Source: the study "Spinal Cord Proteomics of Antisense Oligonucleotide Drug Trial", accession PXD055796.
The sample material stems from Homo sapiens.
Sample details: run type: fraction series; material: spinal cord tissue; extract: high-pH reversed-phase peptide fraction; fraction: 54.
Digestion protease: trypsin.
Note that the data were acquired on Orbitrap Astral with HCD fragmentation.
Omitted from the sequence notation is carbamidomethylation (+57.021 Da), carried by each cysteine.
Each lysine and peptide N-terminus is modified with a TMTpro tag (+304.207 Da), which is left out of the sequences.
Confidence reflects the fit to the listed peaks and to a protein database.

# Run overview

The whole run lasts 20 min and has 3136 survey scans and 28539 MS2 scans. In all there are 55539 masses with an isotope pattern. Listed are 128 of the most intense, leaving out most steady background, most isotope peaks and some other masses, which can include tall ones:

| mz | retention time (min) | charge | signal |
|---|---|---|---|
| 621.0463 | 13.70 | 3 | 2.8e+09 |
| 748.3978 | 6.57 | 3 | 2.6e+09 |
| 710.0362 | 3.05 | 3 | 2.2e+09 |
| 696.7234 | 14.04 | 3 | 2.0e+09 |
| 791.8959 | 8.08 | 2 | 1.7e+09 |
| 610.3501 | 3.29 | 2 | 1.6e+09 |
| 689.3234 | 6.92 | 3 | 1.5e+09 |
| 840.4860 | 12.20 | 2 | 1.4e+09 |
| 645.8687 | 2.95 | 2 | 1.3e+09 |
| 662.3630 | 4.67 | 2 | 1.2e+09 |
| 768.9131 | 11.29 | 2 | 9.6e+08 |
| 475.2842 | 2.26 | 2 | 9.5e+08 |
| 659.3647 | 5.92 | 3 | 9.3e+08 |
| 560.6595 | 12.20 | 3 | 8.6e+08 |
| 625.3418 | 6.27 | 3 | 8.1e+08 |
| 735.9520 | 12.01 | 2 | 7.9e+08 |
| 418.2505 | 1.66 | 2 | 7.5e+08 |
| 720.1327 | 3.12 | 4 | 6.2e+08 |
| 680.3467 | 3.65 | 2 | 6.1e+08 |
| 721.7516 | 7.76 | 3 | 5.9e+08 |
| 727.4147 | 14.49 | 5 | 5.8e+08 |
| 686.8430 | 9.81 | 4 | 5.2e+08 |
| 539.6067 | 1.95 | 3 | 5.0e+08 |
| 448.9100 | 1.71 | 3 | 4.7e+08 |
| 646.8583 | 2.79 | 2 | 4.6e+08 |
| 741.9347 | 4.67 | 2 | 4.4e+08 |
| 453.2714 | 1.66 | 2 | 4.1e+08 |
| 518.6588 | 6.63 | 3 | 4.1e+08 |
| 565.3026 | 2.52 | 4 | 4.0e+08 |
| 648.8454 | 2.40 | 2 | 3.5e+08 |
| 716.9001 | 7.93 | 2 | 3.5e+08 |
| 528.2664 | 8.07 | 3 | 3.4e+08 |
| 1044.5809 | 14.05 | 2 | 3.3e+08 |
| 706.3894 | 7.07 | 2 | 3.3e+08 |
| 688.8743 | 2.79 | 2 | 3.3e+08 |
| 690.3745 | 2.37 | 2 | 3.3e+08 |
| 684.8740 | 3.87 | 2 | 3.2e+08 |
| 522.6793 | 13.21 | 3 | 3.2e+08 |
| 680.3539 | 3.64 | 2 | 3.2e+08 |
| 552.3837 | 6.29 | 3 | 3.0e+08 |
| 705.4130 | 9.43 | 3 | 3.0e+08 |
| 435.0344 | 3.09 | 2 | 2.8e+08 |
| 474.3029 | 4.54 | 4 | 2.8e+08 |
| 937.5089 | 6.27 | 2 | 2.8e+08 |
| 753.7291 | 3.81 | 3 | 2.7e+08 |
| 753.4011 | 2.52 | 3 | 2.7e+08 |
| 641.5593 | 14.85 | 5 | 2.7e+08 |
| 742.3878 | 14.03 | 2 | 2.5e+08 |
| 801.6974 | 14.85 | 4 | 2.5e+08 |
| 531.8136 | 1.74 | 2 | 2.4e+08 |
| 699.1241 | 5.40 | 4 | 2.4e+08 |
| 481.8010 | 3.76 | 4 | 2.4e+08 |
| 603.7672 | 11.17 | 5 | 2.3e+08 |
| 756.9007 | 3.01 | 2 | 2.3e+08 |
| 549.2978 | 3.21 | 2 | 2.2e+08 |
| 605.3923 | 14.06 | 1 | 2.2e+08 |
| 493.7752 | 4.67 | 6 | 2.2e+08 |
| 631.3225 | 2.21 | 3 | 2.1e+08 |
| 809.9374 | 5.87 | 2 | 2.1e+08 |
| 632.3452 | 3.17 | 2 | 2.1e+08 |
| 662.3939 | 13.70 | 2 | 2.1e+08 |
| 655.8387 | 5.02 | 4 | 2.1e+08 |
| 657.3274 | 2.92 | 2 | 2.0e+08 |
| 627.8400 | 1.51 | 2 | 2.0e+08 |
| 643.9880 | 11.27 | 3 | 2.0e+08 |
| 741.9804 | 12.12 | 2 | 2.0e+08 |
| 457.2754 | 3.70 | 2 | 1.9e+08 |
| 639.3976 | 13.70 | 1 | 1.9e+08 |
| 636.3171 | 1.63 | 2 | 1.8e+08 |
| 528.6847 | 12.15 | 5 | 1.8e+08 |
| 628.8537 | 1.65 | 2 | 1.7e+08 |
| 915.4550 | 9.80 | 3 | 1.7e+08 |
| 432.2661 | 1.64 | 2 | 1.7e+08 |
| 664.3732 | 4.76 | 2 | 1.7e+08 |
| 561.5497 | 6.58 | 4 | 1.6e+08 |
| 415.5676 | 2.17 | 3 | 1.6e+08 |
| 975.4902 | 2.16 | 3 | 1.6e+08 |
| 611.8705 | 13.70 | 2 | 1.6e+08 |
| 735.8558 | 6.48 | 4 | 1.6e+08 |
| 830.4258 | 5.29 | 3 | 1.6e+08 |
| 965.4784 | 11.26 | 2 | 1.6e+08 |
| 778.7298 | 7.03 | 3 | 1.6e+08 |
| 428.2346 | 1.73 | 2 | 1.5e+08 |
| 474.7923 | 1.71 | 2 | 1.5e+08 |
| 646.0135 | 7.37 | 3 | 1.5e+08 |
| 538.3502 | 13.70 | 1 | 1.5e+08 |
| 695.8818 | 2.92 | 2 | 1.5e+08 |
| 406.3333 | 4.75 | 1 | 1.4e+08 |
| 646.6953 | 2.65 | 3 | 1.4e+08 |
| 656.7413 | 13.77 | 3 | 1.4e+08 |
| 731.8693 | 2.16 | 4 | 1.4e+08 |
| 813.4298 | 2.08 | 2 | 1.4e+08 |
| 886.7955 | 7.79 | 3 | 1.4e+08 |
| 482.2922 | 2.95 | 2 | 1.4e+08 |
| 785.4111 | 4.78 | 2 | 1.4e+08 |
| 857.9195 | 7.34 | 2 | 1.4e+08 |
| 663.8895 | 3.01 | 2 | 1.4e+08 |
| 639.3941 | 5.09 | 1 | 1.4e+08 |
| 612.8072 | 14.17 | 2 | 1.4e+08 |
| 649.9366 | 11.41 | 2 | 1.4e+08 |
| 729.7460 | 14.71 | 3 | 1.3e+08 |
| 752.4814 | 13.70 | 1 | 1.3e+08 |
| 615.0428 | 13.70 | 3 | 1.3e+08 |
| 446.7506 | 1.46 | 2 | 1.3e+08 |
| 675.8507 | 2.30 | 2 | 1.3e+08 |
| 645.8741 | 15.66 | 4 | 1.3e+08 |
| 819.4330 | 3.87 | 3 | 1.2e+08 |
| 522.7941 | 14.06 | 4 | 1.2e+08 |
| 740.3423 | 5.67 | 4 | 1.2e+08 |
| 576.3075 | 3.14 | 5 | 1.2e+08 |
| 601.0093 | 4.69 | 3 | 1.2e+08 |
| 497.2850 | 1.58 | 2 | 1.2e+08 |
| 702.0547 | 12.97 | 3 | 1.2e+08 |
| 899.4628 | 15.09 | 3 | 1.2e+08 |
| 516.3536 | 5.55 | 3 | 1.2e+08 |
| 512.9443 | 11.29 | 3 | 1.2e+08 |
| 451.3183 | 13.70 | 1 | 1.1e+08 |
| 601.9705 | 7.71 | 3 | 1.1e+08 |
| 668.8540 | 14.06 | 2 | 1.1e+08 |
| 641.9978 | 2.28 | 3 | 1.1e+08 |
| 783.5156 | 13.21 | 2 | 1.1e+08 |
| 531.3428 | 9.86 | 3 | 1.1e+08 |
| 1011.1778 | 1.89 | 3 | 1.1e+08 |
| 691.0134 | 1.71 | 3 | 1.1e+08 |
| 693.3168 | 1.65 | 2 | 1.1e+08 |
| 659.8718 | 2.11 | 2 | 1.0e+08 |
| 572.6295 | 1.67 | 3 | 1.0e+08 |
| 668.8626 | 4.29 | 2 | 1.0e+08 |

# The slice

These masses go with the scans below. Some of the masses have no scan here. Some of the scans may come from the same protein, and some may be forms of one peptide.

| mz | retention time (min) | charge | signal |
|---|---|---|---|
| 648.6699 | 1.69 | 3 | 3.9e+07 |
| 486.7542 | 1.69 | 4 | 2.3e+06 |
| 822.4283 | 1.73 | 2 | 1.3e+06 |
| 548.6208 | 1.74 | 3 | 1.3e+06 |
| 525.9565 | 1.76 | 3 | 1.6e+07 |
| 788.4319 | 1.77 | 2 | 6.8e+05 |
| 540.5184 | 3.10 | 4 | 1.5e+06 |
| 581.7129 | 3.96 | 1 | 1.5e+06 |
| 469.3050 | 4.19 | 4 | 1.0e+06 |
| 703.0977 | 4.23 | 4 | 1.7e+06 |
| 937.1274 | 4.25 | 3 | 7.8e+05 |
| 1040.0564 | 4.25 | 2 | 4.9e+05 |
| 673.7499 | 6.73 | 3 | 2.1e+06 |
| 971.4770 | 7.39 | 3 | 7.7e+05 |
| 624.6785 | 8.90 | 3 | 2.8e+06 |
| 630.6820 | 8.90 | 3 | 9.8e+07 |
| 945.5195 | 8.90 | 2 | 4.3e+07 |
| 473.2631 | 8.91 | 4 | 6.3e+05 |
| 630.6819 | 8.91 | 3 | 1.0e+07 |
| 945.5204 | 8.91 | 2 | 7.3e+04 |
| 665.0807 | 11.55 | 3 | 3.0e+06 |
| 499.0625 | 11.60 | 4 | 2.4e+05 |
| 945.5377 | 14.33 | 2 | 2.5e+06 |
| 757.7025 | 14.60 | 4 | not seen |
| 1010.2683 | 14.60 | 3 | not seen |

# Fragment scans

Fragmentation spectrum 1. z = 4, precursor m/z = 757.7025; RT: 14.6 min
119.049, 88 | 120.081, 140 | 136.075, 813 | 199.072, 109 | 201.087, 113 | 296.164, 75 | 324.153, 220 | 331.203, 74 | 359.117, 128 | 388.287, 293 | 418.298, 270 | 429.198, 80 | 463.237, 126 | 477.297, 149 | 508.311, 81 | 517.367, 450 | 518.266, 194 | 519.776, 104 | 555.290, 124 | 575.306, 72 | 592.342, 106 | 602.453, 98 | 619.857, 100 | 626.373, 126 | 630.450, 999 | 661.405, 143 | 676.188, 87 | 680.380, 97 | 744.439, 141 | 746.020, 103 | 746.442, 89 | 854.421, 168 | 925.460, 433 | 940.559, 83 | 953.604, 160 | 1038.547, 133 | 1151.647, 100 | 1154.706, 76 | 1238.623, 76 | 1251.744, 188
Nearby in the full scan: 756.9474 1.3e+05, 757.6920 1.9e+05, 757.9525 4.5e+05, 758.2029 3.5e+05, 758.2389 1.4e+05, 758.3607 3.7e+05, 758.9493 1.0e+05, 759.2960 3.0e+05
Interpreted peaks: Imm-Y (136.08) | internal-PPE (324.15) | b1+ (418.30) | y9-NH3++ (477.30) | internal-PPSII (508.31) | b2+ (517.37) | y5+ (518.27) | a3+ (602.45) | y12++ (626.37) | b3+ (630.45) | internal-PMK (661.41) | y7+ (744.44) | b6+ (953.60) | y11+ (1154.71) | y12+ (1251.74)
Likeliest peptide: IVLPPEYPMKPPSIILLTANGR, high, 90%
Source protein: Ubiquitin-conjugating enzyme E2 J1 (UBE2J1, Q9Y385)

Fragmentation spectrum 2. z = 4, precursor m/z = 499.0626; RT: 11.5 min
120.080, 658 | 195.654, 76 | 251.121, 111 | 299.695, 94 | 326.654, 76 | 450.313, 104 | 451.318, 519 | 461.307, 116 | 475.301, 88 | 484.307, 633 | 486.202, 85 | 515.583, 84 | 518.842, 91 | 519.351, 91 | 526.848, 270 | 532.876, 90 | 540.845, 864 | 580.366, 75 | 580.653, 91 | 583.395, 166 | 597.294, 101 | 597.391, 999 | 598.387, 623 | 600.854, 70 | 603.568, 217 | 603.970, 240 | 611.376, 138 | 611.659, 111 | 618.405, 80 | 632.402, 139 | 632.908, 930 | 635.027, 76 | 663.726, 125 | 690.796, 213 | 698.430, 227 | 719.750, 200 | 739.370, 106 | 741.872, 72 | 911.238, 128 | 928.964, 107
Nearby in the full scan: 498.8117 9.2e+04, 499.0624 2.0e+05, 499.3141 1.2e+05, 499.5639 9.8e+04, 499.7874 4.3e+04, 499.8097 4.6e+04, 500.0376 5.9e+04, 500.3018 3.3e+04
Interpreted peaks: Imm-F (120.08) | y2++ (299.70) | y1+ (451.32) | b3-H2O++ (475.30) | b3++ (484.31) | b4++ (540.85) | b5++ (597.39) | y2+ (598.39) | b6++ (632.91) | b7++ (698.43)
Likeliest peptide: KETLLAMFK, very high, 99%
Source protein: Threonine--tRNA ligase 1, cytoplasmic (TARS1, P26639)

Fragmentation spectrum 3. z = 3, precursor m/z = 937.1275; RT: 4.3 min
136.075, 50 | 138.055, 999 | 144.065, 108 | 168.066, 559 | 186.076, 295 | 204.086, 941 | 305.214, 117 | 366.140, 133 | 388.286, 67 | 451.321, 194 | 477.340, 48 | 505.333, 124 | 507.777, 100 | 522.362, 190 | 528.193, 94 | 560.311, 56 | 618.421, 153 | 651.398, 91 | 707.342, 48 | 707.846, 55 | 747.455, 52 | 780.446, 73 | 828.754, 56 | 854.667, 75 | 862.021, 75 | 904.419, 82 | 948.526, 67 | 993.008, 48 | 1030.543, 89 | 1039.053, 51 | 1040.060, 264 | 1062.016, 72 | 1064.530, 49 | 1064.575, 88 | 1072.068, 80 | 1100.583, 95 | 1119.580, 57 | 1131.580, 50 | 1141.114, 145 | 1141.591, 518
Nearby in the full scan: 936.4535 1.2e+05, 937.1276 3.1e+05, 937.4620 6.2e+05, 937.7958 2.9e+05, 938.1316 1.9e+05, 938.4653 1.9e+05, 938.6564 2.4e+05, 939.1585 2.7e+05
Interpreted peaks: Imm-Y (136.08) | ox HexNAc fragment (138.06) | ox HexNAc fragment (144.07) | ox HexNAc-2H2O (168.07) | ox HexNAc-H2O (186.08) | ox HexNAc (204.09) | whole tag (305.21) | ox HexHexNAc (366.14) | y1+ (451.32) | a2+ (477.34) | b2+ (505.33) | y2+ (522.36) | ox Hex2HexNAc (528.19) | b3+ (618.42) | y3+ (651.40) | b4+ (747.46) | y4+ (780.45) | b6+ (948.53) | y6+ (1030.54) | Y0++ (1040.06) | b8-NH3+ (1119.58) | y7+ (1131.58) | Y1++ (1141.59)
Likeliest peptide: TVLEN[+730.2644]STSYEEAK, high, 90%
Source protein: Acid ceramidase (ASAH1, Q13510)

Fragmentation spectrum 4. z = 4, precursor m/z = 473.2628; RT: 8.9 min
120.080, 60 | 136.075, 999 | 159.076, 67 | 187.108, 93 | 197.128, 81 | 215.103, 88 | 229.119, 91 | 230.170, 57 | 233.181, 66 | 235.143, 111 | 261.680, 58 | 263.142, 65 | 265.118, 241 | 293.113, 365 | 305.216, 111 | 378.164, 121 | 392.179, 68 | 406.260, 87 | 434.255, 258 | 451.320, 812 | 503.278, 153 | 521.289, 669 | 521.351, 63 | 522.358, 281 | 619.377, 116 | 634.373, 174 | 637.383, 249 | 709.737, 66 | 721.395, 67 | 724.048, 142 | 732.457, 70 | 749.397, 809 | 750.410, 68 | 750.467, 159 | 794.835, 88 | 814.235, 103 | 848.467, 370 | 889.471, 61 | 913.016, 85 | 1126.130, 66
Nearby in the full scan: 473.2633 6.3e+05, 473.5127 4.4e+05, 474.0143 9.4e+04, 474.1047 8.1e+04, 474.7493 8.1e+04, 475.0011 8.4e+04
Interpreted peaks: Imm-Y (136.08) | internal-DV-CO (187.11) | internal-DV (215.10) | internal-LD (229.12) | y2++ (261.68) | internal-YE-CO (265.12) | internal-YE (293.11) | whole tag (305.22) | internal-DVY (378.16) | internal-VYE (392.18) | a1+ (406.26) | b1+ (434.26) | y1+ (451.32) | b2-H2O+ (503.28) | b2+ (521.29) | y2+ (522.36) | y3-H2O+ (619.38) | b3+ (634.37) | y3+ (637.38) | y4-H2O+ (732.46) | b4+ (749.40) | y4+ (750.47) | b5+ (848.47)
Likeliest peptide: ESLDVYELDAK, very high, 99%
Source protein: Acid ceramidase (ASAH1, Q13510)

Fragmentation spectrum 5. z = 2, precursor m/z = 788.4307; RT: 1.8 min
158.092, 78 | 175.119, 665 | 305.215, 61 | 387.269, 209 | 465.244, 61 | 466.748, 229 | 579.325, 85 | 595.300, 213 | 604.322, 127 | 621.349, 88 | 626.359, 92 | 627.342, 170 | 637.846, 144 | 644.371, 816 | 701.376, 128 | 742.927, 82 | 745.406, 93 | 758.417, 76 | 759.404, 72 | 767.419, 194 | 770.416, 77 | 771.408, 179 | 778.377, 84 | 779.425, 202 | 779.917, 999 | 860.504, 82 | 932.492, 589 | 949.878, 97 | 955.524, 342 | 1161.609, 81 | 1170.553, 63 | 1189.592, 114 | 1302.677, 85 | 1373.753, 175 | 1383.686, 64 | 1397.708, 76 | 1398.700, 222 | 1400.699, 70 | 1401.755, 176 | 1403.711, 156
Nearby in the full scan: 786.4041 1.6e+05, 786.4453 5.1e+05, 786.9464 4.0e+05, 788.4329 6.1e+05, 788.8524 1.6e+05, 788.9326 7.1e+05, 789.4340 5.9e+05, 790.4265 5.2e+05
Interpreted peaks: y1-NH3+ (158.09) | y1+ (175.12) | whole tag (305.22) | y3+ (387.27) | b1+ (465.24) | b5++ (466.75) | b7++ (595.30) | b2-NH3+ (604.32) | b2+ (621.35) | y5-H2O+ (626.36) | y5-NH3+ (627.34) | y5+ (644.37) | b9++ (701.38) | y6+ (759.40) | precursor-H2O++ (779.43) | precursor-NH3++ (779.92) | b5+ (932.49) | y8+ (955.52) | b7+ (1189.59) | b8+ (1302.68) | a9+ (1373.75) | b9+ (1401.76)
Likeliest peptide: CRPVN[+0.9840]QEIVR, very high, 99%
Source protein: Basement membrane-specific heparan sulfate proteoglycan core protein (HSPG2, P98160)

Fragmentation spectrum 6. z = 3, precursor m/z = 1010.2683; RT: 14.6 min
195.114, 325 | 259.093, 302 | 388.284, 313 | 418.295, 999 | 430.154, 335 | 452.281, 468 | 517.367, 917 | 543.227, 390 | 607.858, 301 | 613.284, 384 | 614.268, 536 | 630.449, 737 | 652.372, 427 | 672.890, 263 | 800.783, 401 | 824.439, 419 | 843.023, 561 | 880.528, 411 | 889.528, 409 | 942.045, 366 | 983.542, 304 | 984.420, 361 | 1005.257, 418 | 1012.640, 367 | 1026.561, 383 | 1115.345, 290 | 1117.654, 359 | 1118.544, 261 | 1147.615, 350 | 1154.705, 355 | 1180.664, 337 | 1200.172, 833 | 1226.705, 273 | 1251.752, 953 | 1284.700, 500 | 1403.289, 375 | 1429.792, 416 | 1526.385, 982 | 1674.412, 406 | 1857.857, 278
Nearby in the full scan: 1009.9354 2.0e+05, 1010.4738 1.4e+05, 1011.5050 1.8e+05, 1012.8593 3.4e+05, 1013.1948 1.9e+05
Interpreted peaks: b1+ (418.30) | b2+ (517.37) | b3+ (630.45) | b10-NH3++ (880.53) | y11+ (1154.71) | y12+ (1251.75)
Likeliest peptide: IVLPPEYPMKPPSIILLTANGR as its M+1 isotope, low, 60%
Source protein: Ubiquitin-conjugating enzyme E2 J1 (UBE2J1, Q9Y385), if the peptide is right

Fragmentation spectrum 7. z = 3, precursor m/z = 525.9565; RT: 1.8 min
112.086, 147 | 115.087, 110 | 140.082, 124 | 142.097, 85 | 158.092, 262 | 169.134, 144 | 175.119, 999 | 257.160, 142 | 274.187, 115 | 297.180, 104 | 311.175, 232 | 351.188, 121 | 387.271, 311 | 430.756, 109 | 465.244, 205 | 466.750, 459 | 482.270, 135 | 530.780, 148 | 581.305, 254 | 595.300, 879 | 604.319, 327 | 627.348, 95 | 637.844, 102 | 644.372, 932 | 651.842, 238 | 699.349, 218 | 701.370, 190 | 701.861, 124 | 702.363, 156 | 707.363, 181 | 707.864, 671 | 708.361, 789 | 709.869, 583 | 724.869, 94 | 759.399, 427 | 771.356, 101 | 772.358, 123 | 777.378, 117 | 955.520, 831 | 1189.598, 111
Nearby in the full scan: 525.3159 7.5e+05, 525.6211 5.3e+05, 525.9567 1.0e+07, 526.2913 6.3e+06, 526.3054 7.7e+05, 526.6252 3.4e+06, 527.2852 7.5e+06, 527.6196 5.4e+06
Same neutral mass as scan 5, at another charge and at about the same time. Shared peaks include scan 5's b7+, b7++, b9++, y1+, y3+, y5+, y6+ and y8+.
Interpreted peaks: Imm-R-NH3 (112.09) | y1-NH3+ (158.09) | y1+ (175.12) | y2-NH3+ (257.16) | y2+ (274.19) | b2++ (311.18) | b3-NH3++ (351.19) | y3+ (387.27) | b1+ (465.24) | b5++ (466.75) | b6++ (530.78) | b7++ (595.30) | b2-NH3+ (604.32) | y5-NH3+ (627.35) | y5+ (644.37) | b8++ (651.84) | b9++ (701.37) | y6+ (759.40) | y8+ (955.52) | b7+ (1189.60)
Likeliest peptide: CRPVN[+0.9840]QEIVR, very high, 99%
Source protein: Basement membrane-specific heparan sulfate proteoglycan core protein (HSPG2, P98160)

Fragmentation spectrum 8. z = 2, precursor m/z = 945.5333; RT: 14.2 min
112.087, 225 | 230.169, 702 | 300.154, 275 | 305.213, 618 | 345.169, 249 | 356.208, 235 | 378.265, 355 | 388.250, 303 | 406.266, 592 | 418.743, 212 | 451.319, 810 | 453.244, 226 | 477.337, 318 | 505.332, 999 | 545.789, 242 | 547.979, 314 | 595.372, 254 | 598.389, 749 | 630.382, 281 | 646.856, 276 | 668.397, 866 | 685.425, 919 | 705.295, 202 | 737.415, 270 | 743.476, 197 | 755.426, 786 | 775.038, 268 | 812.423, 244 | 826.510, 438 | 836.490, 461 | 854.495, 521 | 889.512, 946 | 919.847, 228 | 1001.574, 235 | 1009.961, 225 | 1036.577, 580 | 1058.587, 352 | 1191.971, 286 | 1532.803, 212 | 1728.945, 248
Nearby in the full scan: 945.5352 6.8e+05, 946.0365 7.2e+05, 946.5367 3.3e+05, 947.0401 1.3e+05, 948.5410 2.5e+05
Interpreted peaks: whole tag (305.21) | a1+ (378.27) | b1+ (406.27) | y1+ (451.32) | a2+ (477.34) | b2+ (505.33) | y2+ (598.39) | b3+ (668.40) | y3+ (685.43) | b4-H2O+ (737.42) | b4+ (755.43) | b5-H2O+ (836.49) | b5+ (854.50) | y5+ (889.51) | b6+ (1001.57) | y6+ (1036.58) | b7+ (1058.59)
Likeliest peptide: TVYSVFGFSFK, very high, 99%
Source protein: Threonine--tRNA ligase 1, cytoplasmic (TARS1, P26639)

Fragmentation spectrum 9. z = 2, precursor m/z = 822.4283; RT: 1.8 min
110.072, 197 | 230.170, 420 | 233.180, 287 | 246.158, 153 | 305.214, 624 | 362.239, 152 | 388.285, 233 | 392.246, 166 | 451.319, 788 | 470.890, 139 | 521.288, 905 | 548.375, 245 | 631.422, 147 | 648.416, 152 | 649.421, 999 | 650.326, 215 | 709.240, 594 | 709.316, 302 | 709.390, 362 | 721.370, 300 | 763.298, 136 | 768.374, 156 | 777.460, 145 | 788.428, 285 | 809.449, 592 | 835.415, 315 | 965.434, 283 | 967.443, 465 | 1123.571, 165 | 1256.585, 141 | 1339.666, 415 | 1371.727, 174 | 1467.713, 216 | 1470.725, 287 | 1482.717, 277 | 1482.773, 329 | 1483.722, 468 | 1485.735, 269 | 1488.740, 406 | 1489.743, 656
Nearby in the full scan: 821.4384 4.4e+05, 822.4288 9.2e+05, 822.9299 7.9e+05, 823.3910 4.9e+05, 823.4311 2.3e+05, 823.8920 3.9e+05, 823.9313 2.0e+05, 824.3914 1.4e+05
Interpreted peaks: whole tag (305.21) | y1+ (451.32) | b2+ (521.29) | y3+ (649.42) | b3+ (650.33) | b4+ (721.37) | y4+ (809.45) | b5+ (835.42) | y7+ (1123.57)
Likeliest peptide: TDEANCPTK, very high, 99%
Source protein: Basement membrane-specific heparan sulfate proteoglycan core protein (HSPG2, P98160)

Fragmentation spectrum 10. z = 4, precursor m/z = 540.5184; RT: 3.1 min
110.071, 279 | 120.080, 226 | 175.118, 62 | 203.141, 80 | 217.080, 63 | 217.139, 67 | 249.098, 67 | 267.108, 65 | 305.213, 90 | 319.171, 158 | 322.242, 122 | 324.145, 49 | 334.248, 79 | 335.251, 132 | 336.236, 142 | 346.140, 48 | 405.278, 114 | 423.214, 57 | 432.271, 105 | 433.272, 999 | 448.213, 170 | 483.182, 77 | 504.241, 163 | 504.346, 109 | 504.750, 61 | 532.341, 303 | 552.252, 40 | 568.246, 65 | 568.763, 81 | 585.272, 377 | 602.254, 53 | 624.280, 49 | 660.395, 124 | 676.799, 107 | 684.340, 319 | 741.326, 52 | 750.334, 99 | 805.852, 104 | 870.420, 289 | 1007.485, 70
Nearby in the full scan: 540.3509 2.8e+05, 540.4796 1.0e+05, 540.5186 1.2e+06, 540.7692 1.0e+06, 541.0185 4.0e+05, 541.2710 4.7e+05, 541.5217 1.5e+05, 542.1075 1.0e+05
Interpreted peaks: Imm-H (110.07) | Imm-F (120.08) | y1+ (175.12) | internal-SE (217.08) | internal-EH-H2O (249.10) | internal-EH (267.11) | whole tag (305.21) | y3+ (319.17) | internal-HW (324.15) | a1+ (405.28) | internal-HWV (423.21) | b1+ (433.27) | y4+ (448.21) | internal-SEEH (483.18) | y8++ (504.24) | a2+ (504.35) | b2+ (532.34) | internal-EHWV (552.25) | y5-NH3+ (568.25) | y9++ (568.76) | y5+ (585.27) | y10-H2O++ (624.28) | b3+ (660.40) | y11++ (676.80) | y6+ (684.34) | y12-H2O++ (741.33) | y12++ (750.33) | y13-NH3++ (805.85) | y7+ (870.42) | y8+ (1007.49)
Likeliest peptide: QVQFSEEHWVHESGR, very high, 99%
Source protein: Basement membrane-specific heparan sulfate proteoglycan core protein (HSPG2, P98160)

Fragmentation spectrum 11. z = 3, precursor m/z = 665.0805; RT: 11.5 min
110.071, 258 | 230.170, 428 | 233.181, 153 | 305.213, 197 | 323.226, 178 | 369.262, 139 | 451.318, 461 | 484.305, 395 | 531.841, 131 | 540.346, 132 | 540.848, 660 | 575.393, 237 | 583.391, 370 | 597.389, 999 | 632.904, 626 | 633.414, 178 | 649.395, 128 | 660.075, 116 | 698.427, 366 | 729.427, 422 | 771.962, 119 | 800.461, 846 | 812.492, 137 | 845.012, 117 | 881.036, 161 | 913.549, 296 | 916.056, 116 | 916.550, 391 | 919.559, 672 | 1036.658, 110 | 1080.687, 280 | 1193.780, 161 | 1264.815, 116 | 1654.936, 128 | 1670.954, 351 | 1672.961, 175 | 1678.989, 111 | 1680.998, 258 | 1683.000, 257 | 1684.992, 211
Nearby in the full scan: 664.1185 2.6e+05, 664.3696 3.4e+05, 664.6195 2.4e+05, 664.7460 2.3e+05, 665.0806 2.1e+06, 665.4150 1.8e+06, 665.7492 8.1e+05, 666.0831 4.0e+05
The same neutral mass as scan 2, at another charge and at about the same time. Recurring here: scan 2's b3++, b4++, b5++, b6++, b7++ and y1+.
Interpreted peaks: whole tag (305.21) | b1++ (369.26) | y1+ (451.32) | b3++ (484.31) | b4-H2O++ (531.84) | b4++ (540.85) | b5++ (597.39) | b6++ (632.90) | b7++ (698.43) | y3+ (729.43) | b8++ (771.96) | y4+ (800.46) | y5+ (913.55) | b4+ (1080.69) | b5+ (1193.78) | b6+ (1264.82)
Likeliest peptide: KETLLAMFK, very high, 99%
Source protein: Threonine--tRNA ligase 1, cytoplasmic (TARS1, P26639)

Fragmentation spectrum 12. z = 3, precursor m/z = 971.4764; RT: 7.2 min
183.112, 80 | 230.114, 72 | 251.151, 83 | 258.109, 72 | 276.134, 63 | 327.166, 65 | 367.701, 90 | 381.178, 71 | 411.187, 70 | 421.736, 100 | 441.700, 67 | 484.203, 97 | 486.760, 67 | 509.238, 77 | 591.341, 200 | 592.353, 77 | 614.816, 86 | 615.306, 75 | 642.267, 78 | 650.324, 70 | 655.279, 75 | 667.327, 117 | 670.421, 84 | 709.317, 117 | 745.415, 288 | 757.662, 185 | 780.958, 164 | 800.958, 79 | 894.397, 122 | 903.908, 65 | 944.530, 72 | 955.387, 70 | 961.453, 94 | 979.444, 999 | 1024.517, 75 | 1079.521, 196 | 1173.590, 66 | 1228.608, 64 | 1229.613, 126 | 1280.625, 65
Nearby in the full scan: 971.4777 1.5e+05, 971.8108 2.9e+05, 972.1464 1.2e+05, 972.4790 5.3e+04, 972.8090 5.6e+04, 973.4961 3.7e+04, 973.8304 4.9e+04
Interpreted peaks: y5-H2O++ (276.13) | internal-PGPE (381.18) | internal-PPSE (411.19) | y8++ (441.70) | internal-PEQE (484.20) | internal-PGPEQ (509.24) | b4+ (591.34) | internal-PEQEAS (642.27) | b6+ (745.42) | y9+ (979.44) | b10+ (1228.61)
Likeliest peptide: AASGPGPEQEASFTVTVPPSEGSSYR, low, 60%
Source protein: Basement membrane-specific heparan sulfate proteoglycan core protein (HSPG2, P98160), if the peptide is right

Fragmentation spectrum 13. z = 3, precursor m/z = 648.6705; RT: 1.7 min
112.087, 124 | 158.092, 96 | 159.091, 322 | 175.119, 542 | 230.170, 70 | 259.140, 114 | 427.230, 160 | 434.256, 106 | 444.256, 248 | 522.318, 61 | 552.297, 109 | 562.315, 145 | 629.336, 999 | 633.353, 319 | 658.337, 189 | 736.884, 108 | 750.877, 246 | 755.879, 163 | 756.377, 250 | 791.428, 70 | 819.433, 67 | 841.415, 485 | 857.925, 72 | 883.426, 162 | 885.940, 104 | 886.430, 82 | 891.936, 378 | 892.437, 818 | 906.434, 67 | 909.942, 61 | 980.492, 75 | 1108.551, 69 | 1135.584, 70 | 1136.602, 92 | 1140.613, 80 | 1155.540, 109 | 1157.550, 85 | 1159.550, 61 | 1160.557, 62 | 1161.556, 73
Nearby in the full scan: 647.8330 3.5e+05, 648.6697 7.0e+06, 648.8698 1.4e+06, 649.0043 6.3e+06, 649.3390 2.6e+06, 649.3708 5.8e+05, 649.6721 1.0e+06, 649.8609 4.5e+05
Interpreted peaks: Imm-R-NH3 (112.09) | y1-NH3+ (158.09) | Imm-W (159.09) | y1+ (175.12) | y2-NH3+ (259.14) | y4-NH3+ (427.23) | b1+ (434.26) | y4+ (444.26) | b6++ (552.30) | b2+ (562.32) | y6+ (629.34) | b3+ (633.35) | b8++ (658.34) | b10++ (750.88) | y13++ (755.88) | y13++ isotope (756.38) | b4+ (819.43) | y8+ (841.42) | y9-NH3+ (980.49) | y10-NH3+ (1108.55)
Likeliest peptide: EQAWQRPDGQPATR, very high, 99%
Source protein: Basement membrane-specific heparan sulfate proteoglycan core protein (HSPG2, P98160)

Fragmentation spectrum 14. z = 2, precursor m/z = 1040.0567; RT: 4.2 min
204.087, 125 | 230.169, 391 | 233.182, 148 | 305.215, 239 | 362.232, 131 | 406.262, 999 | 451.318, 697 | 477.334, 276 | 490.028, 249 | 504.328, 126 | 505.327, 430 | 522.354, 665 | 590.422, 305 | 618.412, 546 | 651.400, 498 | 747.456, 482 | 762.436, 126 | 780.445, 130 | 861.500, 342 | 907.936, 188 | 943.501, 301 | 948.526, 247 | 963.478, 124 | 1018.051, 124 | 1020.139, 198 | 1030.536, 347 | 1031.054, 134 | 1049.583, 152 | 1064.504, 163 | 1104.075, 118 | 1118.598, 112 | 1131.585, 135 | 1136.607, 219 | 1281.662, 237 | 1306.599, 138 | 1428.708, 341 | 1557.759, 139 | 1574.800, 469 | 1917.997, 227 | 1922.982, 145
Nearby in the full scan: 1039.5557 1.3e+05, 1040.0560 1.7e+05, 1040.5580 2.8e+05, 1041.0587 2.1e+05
Interpreted peaks: whole tag (305.22) | b1+ (406.26) | y1+ (451.32) | a2+ (477.33) | b2+ (505.33) | y2+ (522.35) | a3+ (590.42) | b3+ (618.41) | y3+ (651.40) | b4+ (747.46) | y4-H2O+ (762.44) | y4+ (780.45) | b5+ (861.50) | y5+ (943.50) | b6+ (948.53) | y6+ (1030.54) | precursor-H2O++ (1031.05) | b7+ (1049.58) | b8-H2O+ (1118.60) | y7+ (1131.59) | b8+ (1136.61) | b9-H2O+ (1281.66) | b10+ (1428.71) | b11+ (1557.76) | y11+ (1574.80)
Likeliest peptide: TVLENSTSYEEAK, very high, 99%
Source protein: Acid ceramidase (ASAH1, Q13510)

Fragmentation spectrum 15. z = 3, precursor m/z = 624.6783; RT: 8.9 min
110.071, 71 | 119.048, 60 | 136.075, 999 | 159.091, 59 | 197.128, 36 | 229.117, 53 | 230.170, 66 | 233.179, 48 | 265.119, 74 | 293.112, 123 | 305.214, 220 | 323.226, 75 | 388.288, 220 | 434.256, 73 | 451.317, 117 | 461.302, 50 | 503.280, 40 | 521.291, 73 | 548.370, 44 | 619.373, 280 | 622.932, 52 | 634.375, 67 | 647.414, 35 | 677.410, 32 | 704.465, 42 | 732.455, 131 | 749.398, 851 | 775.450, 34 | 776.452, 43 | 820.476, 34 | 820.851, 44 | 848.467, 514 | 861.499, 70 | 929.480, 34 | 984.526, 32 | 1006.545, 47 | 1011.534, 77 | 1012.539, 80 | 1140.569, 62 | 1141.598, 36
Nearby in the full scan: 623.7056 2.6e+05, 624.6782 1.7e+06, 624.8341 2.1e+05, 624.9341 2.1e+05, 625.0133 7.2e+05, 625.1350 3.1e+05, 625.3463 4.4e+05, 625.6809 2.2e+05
Against scan 4, the neutral mass is about 18.01 Da lighter. Recurring here: that scan's b1+, b2+, b3+, b4+, b5+ and y1+. Shifted by that mass: scan 4's y3+ to 619.37, y4+ to 732.46.
Interpreted peaks: Imm-Y (136.08) | internal-LD (229.12) | internal-YE-CO (265.12) | internal-YE (293.11) | whole tag (305.21) | b1+ (434.26) | y1+ (451.32) | b2-H2O+ (503.28) | b2+ (521.29) | y3+ (619.37) | b3+ (634.38) | y4+ (732.46) | b4+ (749.40) | a5+ (820.48) | b5+ (848.47) | y5+ (861.50) | y6-H2O+ (1006.55) | b6+ (1011.53) | b6+ isotope (1012.54) | b7+ (1140.57)
Likeliest peptide: ESLDVYELD[-18.0106]AK, high, 90%
Source protein: Acid ceramidase (ASAH1, Q13510)

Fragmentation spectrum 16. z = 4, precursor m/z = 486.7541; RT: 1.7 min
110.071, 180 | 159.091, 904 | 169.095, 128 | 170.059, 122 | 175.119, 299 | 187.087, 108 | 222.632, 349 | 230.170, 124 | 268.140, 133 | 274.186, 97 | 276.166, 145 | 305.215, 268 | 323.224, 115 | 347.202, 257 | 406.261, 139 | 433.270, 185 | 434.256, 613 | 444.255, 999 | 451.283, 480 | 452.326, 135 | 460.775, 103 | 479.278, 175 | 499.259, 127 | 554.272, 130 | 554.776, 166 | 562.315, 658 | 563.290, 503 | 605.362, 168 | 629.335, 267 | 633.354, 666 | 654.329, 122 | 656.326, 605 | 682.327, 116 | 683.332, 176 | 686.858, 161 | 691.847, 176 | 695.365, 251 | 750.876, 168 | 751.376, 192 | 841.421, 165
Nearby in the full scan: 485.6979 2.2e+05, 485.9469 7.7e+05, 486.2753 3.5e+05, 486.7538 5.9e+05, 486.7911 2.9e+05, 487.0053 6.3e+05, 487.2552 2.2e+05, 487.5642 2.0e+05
Same neutral mass as scan 13, in a different charge state and at about the same time. The peaks in common include scan 13's b1+, b2+, b3+, b10++, y1+, y4+, y6+ and y8+.
Interpreted peaks: Imm-W (159.09) | internal-PA (169.10) | y1+ (175.12) | y4++ (222.63) | y2+ (276.17) | whole tag (305.22) | y3+ (347.20) | a1+ (406.26) | b1+ (434.26) | y4+ (444.26) | y9++ (499.26) | y10-NH3++ (554.78) | b2+ (562.32) | y10++ (563.29) | a3+ (605.36) | y6+ (629.34) | b3+ (633.35) | y11++ (656.33) | y12-NH3++ (683.33) | b9++ (686.86) | y12++ (691.85) | b10++ (750.88) | b10++ isotope (751.38) | y8+ (841.42)
Likeliest peptide: EQAWQRPDGQPATR, very high, 99%
Source protein: Basement membrane-specific heparan sulfate proteoglycan core protein (HSPG2, P98160)

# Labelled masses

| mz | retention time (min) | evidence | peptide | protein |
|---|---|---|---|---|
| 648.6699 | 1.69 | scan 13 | EQAWQRPDGQPATR | HSPG2 |
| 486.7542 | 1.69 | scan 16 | EQAWQRPDGQPATR | HSPG2 |
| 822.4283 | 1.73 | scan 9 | TDEANCPTK | HSPG2 |
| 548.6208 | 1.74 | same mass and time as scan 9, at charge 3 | TDEANCPTK | HSPG2 |
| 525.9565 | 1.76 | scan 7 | CRPVN[+0.9840]QEIVR | HSPG2 |
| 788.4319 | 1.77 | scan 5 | CRPVN[+0.9840]QEIVR | HSPG2 |
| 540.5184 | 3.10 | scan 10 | QVQFSEEHWVHESGR | HSPG2 |
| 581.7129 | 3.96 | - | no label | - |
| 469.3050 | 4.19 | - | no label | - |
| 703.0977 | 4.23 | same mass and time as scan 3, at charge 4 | TVLEN[+730.2644]STSYEEAK | ASAH1 |
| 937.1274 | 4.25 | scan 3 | TVLEN[+730.2644]STSYEEAK | ASAH1 |
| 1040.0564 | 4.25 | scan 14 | TVLENSTSYEEAK | ASAH1 |
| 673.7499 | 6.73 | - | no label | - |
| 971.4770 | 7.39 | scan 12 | AASGPGPEQEASFTVTVPPSEGSSYR (uncertain) | HSPG2, if the peptide is right |
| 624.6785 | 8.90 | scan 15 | ESLDVYELD[-18.0106]AK | ASAH1 |
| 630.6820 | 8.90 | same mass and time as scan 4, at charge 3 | ESLDVYELDAK | ASAH1 |
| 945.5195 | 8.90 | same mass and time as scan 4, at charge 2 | ESLDVYELDAK | ASAH1 |
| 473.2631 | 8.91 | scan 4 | ESLDVYELDAK | ASAH1 |
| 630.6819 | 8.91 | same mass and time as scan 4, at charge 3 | ESLDVYELDAK | ASAH1 |
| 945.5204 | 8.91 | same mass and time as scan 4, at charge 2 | ESLDVYELDAK | ASAH1 |
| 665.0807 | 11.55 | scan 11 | KETLLAMFK | TARS1 |
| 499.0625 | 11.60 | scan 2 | KETLLAMFK | TARS1 |
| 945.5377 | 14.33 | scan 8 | TVYSVFGFSFK | TARS1 |
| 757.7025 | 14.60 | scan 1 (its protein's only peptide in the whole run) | IVLPPEYPMKPPSIILLTANGR | UBE2J1 (rests on one peptide) |
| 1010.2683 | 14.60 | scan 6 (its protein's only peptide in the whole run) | IVLPPEYPMKPPSIILLTANGR as its M+1 isotope (uncertain) | UBE2J1, if the peptide is right (rests on one peptide) |

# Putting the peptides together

- Scans 2, 8 and 11: 2 peptides of Threonine--tRNA ligase 1, cytoplasmic (TARS1, P26639). These scans cover residues 223-231 and 485-495 of its 723 residues.
- Scans 3, 4, 14 and 15: 2 peptides of Acid ceramidase (ASAH1, Q13510). These scans cover residues 255-267 and 300-310 of its 395 residues.
- Scans 5, 7, 9, 10, 13 and 16: 4 peptides of Basement membrane-specific heparan sulfate proteoglycan core protein (HSPG2, P98160). These scans cover residues 354-362, 661-675, 869-878 and 1061-1074 of its 4391 residues. Scan 12 may belong here too.